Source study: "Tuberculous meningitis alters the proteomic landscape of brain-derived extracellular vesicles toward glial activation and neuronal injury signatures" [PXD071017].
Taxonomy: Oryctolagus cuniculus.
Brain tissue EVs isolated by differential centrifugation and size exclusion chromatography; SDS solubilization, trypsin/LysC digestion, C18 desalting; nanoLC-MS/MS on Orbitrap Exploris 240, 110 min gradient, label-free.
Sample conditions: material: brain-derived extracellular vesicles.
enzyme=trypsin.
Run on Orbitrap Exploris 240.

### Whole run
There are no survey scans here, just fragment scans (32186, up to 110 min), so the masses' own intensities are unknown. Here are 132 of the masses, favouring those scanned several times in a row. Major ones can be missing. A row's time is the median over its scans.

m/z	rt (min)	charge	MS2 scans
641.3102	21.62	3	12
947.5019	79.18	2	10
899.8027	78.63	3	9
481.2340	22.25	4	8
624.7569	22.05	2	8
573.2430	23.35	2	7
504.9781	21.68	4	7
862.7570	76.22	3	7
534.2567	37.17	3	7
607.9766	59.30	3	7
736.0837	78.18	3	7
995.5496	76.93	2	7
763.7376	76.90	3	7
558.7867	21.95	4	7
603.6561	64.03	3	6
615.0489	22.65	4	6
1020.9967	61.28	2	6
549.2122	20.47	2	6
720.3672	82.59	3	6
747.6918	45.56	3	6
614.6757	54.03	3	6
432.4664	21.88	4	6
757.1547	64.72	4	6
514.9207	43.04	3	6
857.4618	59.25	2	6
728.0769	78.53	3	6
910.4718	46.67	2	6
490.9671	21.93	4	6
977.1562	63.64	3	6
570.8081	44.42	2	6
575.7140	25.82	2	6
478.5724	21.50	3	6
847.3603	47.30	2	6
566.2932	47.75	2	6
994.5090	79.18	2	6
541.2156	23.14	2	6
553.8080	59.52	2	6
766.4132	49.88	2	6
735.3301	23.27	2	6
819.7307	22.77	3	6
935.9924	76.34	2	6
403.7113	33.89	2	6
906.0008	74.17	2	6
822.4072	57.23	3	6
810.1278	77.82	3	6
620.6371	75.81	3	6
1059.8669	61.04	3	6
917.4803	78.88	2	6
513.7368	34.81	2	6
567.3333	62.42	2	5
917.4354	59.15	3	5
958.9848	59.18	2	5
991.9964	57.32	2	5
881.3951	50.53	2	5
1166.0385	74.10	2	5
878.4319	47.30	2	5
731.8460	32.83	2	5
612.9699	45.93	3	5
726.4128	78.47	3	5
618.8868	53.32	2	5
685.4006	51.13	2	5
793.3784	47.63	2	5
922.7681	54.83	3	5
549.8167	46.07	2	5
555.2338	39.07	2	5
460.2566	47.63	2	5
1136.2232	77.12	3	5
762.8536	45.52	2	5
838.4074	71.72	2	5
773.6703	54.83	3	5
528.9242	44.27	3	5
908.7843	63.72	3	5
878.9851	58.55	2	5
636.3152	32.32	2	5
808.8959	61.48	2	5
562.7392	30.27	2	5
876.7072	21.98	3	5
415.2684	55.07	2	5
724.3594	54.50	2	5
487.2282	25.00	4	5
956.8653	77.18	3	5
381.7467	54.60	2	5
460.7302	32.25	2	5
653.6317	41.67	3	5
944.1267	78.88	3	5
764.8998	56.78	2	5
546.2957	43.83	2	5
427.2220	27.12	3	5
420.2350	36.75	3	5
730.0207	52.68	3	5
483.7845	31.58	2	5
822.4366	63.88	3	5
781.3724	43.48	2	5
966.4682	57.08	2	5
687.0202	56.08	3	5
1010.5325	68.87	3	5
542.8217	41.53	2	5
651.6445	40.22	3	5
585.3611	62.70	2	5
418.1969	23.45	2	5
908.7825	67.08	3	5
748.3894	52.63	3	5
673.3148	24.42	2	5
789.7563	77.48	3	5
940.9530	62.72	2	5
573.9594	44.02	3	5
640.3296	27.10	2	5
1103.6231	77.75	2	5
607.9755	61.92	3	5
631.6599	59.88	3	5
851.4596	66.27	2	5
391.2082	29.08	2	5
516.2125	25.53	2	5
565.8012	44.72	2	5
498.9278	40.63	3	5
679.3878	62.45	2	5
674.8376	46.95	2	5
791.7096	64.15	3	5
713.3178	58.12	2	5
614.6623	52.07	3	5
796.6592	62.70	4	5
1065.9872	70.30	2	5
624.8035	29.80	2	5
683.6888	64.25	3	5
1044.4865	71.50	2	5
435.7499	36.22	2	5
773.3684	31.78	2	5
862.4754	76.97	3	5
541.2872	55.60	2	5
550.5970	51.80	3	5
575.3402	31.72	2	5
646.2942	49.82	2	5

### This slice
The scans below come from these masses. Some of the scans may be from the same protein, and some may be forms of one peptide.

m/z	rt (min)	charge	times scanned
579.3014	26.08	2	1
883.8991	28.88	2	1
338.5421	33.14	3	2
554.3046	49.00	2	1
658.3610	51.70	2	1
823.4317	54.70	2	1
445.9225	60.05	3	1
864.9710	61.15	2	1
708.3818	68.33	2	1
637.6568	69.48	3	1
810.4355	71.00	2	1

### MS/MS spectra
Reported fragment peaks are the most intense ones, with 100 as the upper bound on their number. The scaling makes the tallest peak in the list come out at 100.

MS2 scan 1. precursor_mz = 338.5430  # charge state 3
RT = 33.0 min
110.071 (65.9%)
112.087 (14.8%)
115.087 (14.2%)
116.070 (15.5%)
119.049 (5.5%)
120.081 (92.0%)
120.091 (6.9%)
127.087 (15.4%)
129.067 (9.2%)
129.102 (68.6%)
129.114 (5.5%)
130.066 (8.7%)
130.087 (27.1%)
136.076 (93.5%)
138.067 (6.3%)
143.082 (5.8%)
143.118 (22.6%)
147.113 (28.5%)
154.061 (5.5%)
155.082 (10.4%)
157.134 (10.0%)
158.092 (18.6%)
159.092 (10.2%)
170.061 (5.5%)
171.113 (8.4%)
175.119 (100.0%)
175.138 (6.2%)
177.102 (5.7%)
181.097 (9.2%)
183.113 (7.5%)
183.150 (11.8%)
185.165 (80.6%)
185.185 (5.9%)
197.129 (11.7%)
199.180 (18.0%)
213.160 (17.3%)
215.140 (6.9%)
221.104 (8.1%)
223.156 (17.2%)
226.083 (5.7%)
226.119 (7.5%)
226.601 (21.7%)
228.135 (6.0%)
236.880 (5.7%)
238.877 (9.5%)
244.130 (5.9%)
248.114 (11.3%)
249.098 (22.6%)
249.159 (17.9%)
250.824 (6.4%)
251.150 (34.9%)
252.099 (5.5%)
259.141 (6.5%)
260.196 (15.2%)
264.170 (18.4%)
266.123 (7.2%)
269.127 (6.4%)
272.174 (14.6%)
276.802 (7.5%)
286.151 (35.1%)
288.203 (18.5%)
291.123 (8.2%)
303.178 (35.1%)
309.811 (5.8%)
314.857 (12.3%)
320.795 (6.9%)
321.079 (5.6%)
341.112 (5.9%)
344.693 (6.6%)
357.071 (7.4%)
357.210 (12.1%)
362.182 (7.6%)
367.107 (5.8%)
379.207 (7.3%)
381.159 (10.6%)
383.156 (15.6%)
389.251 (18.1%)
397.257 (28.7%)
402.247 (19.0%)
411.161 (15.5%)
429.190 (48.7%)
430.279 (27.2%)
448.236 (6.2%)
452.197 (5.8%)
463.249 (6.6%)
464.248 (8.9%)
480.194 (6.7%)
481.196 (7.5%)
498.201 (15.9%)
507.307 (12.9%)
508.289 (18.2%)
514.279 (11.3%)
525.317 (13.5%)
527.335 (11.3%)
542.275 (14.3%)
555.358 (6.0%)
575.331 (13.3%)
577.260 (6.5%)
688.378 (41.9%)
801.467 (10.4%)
Fragment matches:
147.113 y1 +K
260.196 y2 +L
397.257 y3 +H
525.317 y4 +Q
688.378 y5 +Y
344.693 y5++
801.467 y6 +L
213.160 b2 +IV
129.102 y1-H2O
130.087 y1-NH3
507.307 y4-H2O
508.289 y4-NH3
185.165 a2
379.207 int. QHL
429.190 int. YQH
542.275 int. LYQH
110.071 imm H
136.076 imm Y
Proposed peptide: IVLYQHLK - 99%
From: Nesprin-1 (SYNE1, U3KP45)

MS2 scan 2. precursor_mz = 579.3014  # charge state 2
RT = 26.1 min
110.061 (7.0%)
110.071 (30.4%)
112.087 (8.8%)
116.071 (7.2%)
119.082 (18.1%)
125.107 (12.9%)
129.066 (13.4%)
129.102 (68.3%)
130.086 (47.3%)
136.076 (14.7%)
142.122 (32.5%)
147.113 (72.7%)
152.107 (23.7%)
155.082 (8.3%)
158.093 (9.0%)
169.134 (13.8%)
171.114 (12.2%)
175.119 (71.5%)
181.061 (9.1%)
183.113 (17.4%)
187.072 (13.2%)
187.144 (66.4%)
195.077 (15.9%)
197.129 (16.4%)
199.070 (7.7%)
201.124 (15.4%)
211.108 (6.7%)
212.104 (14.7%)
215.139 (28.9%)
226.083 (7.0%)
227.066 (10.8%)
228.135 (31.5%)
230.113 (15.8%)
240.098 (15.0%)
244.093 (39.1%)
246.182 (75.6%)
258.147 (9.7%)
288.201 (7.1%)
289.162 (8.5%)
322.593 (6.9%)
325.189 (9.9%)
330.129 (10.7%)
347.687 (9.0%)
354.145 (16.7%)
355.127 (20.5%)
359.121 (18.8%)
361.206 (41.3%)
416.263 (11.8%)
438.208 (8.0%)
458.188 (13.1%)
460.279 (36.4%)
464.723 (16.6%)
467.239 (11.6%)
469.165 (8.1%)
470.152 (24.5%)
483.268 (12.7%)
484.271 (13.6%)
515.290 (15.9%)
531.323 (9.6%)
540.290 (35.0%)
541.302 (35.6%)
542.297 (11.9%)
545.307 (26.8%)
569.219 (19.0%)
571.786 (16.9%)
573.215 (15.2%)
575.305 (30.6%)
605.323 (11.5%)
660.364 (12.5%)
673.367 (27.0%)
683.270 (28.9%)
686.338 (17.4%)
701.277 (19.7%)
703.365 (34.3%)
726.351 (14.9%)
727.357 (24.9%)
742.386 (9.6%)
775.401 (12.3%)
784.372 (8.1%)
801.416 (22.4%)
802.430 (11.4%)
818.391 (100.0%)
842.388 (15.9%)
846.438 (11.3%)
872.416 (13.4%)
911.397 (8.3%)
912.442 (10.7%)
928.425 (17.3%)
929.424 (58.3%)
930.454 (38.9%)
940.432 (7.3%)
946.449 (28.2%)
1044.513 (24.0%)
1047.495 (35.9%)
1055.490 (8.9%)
Fragment matches:
175.119 y1 +R
416.263 y3 +LQ
545.307 y4 +E
673.367 y5 +Q
801.416 y6 +Q
930.454 y7 +E
1044.513 y8 +N
228.135 b2 +IN
158.093 y1-NH3
912.442 y7-H2O
211.108 b2-NH3
112.087 imm R-NH3
Proposed peptide: INEQQELQR - 90%
From: Nesprin-1 (SYNE1, U3KP45)

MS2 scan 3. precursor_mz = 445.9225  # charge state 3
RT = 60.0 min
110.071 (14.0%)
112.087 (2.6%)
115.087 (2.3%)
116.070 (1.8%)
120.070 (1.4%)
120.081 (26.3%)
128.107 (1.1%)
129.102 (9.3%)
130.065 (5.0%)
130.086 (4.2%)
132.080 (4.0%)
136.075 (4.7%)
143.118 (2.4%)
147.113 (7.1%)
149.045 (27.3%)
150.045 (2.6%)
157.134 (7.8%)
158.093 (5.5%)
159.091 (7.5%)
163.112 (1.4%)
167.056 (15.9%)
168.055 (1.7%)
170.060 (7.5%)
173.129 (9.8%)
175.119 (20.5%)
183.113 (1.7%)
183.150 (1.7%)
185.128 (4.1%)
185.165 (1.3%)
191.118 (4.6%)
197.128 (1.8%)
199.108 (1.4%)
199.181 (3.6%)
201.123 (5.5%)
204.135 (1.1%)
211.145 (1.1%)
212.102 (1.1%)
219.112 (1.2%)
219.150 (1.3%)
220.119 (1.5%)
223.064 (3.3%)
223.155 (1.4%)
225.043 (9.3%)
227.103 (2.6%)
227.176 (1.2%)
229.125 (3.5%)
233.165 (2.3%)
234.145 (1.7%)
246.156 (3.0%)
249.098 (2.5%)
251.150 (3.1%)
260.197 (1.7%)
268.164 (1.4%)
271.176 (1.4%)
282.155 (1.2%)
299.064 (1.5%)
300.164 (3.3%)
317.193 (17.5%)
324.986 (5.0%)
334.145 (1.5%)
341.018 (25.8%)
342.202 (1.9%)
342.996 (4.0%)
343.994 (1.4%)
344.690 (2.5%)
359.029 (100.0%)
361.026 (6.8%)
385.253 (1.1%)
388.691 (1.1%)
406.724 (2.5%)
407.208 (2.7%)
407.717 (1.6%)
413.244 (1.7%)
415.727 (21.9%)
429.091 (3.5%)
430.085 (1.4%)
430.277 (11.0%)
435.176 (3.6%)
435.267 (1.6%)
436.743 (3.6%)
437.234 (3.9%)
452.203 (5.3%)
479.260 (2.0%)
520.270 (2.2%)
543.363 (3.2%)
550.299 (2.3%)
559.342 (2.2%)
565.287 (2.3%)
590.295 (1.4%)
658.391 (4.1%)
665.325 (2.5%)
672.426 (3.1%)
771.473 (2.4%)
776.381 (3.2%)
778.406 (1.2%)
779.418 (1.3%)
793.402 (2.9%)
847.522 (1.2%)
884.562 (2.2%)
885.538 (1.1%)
Fragment matches:
175.119 y1 +R
246.156 y2 +A
317.193 y3 +A
430.277 y4 +I
543.363 y5 +L
658.391 y6 +D
771.473 y7 +L
884.562 y8 +L
452.203 b3 +WQH
565.287 b4 +L
793.402 b6 +LD
158.093 y1-NH3
300.164 y3-NH3
413.244 y4-NH3
435.176 b3-NH3
776.381 b6-NH3
388.691 b6-NH3++
342.202 int. LLD
479.260 int. HLLD
110.071 imm H
112.087 imm R-NH3
159.091 imm W
Proposed peptide: WQHLLDLIAAR - 99%
From: Nesprin-1 (SYNE1, U3KP45)

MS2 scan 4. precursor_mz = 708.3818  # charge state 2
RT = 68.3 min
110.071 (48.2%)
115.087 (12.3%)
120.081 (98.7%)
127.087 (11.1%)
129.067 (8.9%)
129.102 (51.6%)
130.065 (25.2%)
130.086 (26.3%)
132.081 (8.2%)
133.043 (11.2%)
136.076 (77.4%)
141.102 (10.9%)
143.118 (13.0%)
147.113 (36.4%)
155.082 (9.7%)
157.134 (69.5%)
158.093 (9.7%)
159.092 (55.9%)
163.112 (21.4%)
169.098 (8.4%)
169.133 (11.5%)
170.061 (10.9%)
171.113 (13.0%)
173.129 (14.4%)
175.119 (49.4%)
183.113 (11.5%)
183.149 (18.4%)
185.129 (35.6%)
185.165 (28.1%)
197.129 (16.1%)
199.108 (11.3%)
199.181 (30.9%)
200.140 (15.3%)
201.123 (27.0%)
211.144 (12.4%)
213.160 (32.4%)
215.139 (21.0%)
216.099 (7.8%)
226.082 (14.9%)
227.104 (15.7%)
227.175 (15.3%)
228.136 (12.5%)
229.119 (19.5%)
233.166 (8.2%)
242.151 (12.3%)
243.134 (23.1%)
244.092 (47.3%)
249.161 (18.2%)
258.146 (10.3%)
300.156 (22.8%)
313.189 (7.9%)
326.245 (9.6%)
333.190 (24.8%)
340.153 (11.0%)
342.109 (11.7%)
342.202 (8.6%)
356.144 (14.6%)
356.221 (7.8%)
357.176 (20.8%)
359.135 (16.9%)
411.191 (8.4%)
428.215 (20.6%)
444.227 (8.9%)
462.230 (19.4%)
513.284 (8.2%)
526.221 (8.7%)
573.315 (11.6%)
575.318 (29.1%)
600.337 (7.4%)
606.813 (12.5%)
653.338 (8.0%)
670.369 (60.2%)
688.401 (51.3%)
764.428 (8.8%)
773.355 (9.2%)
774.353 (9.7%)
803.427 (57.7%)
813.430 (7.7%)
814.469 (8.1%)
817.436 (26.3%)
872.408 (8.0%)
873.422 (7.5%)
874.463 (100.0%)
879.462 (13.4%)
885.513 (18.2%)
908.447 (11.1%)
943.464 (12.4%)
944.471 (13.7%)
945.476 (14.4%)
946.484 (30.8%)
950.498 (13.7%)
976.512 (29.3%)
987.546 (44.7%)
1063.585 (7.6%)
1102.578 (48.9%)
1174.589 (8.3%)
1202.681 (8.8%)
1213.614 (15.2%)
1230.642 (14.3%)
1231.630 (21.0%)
Fragment matches:
175.119 y1 +R
333.190 y3 +TG
462.230 y4 +E
575.318 y5 +L
688.401 y6 +L
803.427 y7 +D
874.463 y8 +A
987.546 y9 +L
1102.578 y10 +D
1230.642 y11 +Q
185.129 b2 +AL
313.189 b3 +Q
428.215 b4 +D
158.093 y1-NH3
444.227 y4-H2O
1213.614 y11-NH3
606.813 y11-H2O++
411.191 b4-NH3
157.134 a2
300.156 int. DLA
342.202 int. DLL
356.221 int. LLE
357.176 int. LQD
Proposed peptide: ALQDLADLLETGR as its M+1 isotope - 99%
From: Nesprin-1 (SYNE1, U3KP45)

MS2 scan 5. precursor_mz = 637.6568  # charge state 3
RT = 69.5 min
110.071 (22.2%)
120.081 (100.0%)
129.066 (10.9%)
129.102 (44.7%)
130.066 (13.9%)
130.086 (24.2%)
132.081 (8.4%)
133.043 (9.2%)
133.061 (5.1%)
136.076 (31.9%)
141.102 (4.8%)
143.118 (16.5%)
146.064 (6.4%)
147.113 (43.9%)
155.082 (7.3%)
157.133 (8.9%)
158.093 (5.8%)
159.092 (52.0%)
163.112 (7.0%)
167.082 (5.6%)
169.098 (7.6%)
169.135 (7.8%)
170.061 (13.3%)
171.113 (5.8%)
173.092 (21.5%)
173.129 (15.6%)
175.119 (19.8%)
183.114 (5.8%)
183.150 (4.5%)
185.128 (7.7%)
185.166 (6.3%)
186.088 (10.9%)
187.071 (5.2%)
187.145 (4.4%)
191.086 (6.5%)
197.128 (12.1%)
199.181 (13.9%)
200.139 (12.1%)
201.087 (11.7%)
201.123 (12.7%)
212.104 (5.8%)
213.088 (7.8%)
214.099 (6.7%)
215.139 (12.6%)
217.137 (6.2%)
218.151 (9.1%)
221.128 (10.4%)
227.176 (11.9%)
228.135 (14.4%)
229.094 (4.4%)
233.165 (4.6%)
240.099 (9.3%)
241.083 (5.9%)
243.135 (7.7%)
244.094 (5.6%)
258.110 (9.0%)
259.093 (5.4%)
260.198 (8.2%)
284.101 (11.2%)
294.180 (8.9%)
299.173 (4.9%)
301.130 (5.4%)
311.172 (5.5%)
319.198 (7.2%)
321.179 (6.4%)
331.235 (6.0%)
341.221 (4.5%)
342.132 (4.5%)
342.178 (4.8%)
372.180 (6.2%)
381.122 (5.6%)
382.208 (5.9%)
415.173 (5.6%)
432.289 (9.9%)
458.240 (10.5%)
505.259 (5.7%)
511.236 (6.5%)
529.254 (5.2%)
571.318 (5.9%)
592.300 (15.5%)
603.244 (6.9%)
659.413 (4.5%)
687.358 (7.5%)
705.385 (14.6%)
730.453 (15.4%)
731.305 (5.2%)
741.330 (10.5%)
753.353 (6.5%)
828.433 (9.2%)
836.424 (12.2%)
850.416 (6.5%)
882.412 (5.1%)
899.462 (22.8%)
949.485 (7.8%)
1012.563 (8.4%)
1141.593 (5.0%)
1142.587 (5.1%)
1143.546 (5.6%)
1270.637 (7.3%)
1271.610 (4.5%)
Fragment matches:
147.113 y1 +K
321.179 y3 +SS
458.240 y4 +H
571.318 y5 +L
828.433 y7 +EQ
899.462 y8 +A
1141.593 y10 +EI
1270.637 y11 +E
301.130 b2 +WN
415.173 b3 +N
129.102 y1-H2O
130.086 y1-NH3
284.101 b2-NH3
511.236 b4-NH3
753.353 b6-NH3
882.412 b7-NH3
341.221 int. NLL
342.178 int. NNL
372.180 int. LEE
110.071 imm H
159.092 imm W
1142.587 y10 isotope
Proposed peptide: WNNLLEEIAEQLHSSK - 99%
From: Nesprin-1 (SYNE1, U3KP45)

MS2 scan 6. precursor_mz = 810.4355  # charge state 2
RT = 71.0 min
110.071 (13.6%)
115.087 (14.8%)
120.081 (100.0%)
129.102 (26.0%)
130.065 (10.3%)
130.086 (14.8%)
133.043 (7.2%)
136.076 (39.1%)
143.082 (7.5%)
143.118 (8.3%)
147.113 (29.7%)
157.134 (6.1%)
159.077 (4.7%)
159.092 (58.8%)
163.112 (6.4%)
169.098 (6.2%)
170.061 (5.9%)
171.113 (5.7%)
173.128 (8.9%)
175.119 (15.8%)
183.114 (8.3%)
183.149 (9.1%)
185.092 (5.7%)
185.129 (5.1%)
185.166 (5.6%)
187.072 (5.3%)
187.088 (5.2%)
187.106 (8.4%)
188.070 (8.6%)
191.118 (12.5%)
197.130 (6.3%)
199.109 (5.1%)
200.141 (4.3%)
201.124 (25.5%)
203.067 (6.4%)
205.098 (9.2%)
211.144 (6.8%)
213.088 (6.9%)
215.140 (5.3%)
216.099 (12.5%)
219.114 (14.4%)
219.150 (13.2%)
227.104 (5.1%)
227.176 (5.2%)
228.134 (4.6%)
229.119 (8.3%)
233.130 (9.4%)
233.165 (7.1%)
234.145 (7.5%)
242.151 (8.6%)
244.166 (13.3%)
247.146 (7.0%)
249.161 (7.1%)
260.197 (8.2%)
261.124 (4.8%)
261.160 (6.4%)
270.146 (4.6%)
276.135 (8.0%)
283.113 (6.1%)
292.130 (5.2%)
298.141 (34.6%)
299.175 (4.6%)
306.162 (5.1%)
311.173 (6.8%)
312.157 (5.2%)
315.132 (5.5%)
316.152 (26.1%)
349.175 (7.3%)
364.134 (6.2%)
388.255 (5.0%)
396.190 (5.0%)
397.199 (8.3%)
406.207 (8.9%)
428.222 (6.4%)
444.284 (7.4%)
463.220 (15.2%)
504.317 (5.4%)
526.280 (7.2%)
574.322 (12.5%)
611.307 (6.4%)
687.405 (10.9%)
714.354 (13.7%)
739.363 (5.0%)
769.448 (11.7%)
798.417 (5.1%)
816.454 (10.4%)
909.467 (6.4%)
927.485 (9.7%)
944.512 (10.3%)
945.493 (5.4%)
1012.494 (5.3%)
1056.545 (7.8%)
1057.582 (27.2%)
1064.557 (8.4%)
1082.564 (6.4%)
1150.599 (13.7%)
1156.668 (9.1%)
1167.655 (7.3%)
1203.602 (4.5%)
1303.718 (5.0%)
Fragment matches:
147.113 y1 +K
260.197 y2 +L
388.255 y3 +Q
574.322 y5 +GE
687.405 y6 +L
816.454 y7 +E
944.512 y8 +Q
1057.582 y9 +L
1156.668 y10 +V
1303.718 y11 +F
203.067 b2 +DS
316.152 b3 +L
463.220 b4 +F
129.102 y1-H2O
130.086 y1-NH3
927.485 y8-NH3
298.141 b3-H2O
315.132 int. GEQ
120.081 imm F
Proposed peptide: DSLFVLQELGEQLK as its M+1 isotope - 99%
From: Nesprin-1 (SYNE1, U3KP45)

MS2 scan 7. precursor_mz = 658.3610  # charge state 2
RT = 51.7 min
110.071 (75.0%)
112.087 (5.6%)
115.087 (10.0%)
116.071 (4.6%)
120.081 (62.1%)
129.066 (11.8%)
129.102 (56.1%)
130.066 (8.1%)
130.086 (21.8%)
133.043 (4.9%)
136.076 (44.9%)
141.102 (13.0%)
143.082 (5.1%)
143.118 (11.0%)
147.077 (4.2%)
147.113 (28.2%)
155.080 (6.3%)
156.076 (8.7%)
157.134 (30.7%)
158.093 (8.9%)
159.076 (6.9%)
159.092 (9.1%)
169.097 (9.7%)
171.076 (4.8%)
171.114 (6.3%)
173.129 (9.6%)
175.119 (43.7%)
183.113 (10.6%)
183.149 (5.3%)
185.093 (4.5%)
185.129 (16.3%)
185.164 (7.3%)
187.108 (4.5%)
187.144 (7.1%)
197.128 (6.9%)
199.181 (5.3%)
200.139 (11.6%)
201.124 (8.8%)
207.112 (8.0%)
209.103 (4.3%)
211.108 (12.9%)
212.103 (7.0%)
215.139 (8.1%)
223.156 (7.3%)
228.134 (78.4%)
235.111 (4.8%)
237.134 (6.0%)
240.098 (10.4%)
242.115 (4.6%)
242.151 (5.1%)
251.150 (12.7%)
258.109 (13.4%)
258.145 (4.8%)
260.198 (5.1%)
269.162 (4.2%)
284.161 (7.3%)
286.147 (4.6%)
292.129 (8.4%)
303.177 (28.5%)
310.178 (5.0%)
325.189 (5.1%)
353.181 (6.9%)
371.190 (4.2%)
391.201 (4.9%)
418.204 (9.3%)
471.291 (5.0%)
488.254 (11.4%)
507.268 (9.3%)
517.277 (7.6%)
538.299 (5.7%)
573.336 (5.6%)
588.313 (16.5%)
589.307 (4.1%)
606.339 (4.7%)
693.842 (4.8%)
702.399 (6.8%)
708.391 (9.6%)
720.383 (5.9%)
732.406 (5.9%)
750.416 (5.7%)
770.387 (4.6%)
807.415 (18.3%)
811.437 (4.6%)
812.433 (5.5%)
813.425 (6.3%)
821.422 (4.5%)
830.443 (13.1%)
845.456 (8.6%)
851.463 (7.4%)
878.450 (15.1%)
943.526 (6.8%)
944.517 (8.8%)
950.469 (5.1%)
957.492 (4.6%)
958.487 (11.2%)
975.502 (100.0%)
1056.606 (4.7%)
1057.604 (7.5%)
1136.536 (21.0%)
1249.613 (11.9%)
Fragment matches:
175.119 y1 +R
507.268 y4 +FAN
606.339 y5 +V
720.383 y6 +N
807.415 y7 +S
878.450 y8 +A
975.502 y9 +P
488.254 y9++
228.134 b2 +LN
158.093 y1-NH3
589.307 y5-NH3
957.492 y9-H2O
211.108 b2-NH3
200.139 a2
325.189 int. NIP
112.087 imm R-NH3
120.081 imm F
Proposed peptide: LNIPASNVFANR - 99%
From: Phosphoserine phosphatase (PSPH, G1U8Y9)
Probably co-isolated: LASTLVHLGEYQAAVDGAR, charge 3, m/z 657.68; its peaks: b2 185.129, y3 303.177, y4 418.204, y5 517.277, y6 588.313, y9 950.469, y11 1136.536, y12 1249.613

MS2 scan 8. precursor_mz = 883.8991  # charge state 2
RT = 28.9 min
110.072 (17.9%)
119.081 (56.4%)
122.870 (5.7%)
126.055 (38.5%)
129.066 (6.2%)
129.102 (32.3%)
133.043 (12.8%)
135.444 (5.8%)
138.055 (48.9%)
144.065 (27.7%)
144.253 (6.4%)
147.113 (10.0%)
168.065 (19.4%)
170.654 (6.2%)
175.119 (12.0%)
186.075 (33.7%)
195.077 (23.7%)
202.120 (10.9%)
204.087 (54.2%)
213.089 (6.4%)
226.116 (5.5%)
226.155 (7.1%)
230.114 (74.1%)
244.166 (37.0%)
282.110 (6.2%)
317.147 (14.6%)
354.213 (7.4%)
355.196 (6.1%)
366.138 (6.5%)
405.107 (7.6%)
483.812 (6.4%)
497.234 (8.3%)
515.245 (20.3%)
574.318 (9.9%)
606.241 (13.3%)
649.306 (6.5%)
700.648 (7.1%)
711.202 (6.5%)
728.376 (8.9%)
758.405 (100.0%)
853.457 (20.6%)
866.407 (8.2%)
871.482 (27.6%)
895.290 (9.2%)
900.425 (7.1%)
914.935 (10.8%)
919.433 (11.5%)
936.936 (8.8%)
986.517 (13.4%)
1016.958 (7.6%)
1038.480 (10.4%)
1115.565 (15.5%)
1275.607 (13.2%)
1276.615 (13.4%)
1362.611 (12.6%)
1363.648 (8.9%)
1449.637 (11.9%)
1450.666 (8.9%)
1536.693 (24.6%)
Fragment matches: no ion series assigned
Proposed peptide: unidentified

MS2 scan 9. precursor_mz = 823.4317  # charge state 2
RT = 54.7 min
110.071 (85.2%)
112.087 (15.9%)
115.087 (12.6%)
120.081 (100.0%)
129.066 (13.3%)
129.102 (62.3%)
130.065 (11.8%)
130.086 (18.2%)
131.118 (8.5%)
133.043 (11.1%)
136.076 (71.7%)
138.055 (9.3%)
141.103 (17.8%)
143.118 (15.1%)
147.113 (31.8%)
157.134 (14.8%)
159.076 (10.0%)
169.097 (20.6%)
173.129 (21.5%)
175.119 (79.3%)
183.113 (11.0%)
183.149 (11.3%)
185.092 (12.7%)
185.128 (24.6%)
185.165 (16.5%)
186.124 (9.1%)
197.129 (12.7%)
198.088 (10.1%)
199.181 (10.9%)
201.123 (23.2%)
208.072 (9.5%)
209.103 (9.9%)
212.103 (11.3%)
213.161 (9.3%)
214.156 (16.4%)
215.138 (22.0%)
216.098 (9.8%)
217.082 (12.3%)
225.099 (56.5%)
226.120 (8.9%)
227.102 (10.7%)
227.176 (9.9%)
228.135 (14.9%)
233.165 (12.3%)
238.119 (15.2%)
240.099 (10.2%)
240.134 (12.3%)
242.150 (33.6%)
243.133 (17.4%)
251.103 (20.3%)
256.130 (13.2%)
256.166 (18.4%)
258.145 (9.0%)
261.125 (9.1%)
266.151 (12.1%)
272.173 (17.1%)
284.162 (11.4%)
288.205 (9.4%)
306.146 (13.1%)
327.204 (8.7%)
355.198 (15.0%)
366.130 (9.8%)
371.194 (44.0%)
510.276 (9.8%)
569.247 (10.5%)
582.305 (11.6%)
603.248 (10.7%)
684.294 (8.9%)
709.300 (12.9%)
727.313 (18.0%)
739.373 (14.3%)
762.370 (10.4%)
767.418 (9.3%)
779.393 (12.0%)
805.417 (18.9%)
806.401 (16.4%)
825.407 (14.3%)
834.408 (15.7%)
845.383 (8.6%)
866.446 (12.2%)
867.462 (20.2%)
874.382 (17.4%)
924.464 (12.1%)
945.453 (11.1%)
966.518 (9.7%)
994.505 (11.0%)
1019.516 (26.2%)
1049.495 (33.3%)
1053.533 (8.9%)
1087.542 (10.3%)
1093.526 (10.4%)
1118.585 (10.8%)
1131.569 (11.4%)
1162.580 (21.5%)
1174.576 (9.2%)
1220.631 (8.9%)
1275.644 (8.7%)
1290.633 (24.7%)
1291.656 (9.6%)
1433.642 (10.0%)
Fragment matches:
147.113 y1 +K
834.408 y7
1049.495 y9 +SQ
1162.580 y10 +I
1275.644 y11 +I
243.133 b2 +IE
371.194 b3 +Q
129.102 y1-H2O
130.086 y1-NH3
258.145 y2-H2O
945.453 y8-NH3
215.138 a2
Proposed peptide: IEQIISQGEQLMEK - 90%
From: Nesprin-1 (SYNE1, U3KP45)

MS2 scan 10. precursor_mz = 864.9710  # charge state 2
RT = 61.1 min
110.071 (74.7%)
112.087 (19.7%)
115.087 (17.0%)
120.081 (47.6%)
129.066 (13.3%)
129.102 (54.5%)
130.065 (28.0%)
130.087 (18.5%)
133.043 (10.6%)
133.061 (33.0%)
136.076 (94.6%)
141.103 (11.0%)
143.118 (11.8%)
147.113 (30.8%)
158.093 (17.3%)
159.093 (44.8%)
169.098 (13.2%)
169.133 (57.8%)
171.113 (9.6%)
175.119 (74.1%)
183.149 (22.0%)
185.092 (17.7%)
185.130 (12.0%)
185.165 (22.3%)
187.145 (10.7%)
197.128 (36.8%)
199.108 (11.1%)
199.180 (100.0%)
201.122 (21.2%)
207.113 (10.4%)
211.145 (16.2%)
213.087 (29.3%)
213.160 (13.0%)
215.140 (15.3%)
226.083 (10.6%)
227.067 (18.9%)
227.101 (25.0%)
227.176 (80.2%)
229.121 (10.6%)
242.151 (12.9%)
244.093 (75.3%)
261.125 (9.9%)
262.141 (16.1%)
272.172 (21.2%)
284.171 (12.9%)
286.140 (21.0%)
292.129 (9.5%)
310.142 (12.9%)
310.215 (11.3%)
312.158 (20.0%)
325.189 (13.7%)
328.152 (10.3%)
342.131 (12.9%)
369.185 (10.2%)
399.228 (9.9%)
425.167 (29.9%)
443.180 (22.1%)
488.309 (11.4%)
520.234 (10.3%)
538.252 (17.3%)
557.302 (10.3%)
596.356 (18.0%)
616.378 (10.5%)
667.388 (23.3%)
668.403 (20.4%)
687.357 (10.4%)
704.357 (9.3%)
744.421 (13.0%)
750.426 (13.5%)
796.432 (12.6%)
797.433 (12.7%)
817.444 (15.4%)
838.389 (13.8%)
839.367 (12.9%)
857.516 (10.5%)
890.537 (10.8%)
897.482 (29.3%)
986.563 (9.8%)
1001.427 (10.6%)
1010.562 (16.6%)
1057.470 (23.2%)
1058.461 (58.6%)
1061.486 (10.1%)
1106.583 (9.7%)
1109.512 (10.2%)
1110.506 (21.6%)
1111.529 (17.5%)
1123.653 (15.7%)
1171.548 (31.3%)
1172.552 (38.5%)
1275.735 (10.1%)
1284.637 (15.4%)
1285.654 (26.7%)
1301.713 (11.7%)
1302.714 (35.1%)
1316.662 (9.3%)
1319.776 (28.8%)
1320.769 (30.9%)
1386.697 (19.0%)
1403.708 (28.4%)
Fragment matches:
147.113 y1 +K
262.141 y2 +D
488.309 y4 +LL
616.378 y5 +Q
744.421 y6 +Q
857.516 y7 +I
986.563 y8 +E
1316.662 y11 +SNE
1403.708 y12 +S
227.176 b2 +II
129.102 y1-H2O
130.087 y1-NH3
1386.697 y12-NH3
199.180 a2
Proposed peptide: IIVSSNEEIQQLLDK - 99%
From: Nesprin-1 (SYNE1, U3KP45)

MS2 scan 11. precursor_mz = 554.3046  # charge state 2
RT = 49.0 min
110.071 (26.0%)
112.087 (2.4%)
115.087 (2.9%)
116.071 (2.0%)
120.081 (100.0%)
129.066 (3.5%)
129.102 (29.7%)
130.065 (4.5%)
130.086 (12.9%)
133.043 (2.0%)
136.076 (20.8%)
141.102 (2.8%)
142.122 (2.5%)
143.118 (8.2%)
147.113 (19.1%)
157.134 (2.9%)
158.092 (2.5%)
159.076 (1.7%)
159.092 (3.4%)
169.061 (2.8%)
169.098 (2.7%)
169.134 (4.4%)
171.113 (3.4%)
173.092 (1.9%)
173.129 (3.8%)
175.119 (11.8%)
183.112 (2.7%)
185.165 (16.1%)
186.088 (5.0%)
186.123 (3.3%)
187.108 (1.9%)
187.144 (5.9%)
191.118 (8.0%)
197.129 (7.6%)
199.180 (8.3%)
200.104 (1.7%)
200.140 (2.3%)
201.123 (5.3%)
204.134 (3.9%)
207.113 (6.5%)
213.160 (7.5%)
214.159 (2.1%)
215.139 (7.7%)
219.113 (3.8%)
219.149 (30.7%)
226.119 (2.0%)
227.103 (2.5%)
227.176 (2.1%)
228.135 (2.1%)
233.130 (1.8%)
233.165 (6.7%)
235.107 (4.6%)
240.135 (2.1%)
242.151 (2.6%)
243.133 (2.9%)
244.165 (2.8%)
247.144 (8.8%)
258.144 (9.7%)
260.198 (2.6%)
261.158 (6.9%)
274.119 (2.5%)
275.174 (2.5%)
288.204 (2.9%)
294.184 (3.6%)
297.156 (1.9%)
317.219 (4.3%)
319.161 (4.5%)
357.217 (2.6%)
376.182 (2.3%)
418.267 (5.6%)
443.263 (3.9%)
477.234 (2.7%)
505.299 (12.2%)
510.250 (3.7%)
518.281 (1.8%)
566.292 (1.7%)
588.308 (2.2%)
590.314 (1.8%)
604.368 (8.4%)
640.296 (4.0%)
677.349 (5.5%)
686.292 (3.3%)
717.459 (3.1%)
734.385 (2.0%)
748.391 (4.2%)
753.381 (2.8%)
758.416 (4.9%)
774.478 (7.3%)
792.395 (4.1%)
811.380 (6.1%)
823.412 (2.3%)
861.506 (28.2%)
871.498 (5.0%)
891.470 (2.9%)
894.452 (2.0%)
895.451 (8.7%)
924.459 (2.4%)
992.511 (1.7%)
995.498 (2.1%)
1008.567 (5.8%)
Fragment matches:
147.113 y1 +K
261.158 y2 +N
376.182 y3 +D
477.234 y4 +T
590.314 y5 +L
677.349 y6 +S
748.391 y7 +A
895.451 y8 +F
213.160 b2 +VL
129.102 y1-H2O
130.086 y1-NH3
185.165 a2
120.081 imm F
Proposed peptide: VLFASLTDNK - 99%
From: Nesprin-1 (SYNE1, U3KP45)

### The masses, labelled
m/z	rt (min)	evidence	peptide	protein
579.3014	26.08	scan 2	INEQQELQR	SYNE1
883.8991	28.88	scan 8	unassigned	-
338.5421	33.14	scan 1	IVLYQHLK	SYNE1
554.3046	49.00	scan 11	VLFASLTDNK	SYNE1
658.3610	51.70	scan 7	LNIPASNVFANR	PSPH
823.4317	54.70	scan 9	IEQIISQGEQLMEK	SYNE1
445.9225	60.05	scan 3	WQHLLDLIAAR	SYNE1
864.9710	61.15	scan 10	IIVSSNEEIQQLLDK	SYNE1
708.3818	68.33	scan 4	ALQDLADLLETGR as its M+1 isotope	SYNE1
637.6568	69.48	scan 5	WNNLLEEIAEQLHSSK	SYNE1
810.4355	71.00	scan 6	DSLFVLQELGEQLK as its M+1 isotope	SYNE1

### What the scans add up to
- Scans 1, 2, 3, 4, 5, 6, 9, 10 and 11: 9 peptides of Nesprin-1 (SYNE1, U3KP45). These scans cover residues 6459-6468, 6558-6570, 6579-6593, 6693-6700, 7184-7199, 7262-7275, 7777-7787, 7837-7845 and 8074-8087 of its 8708 residues.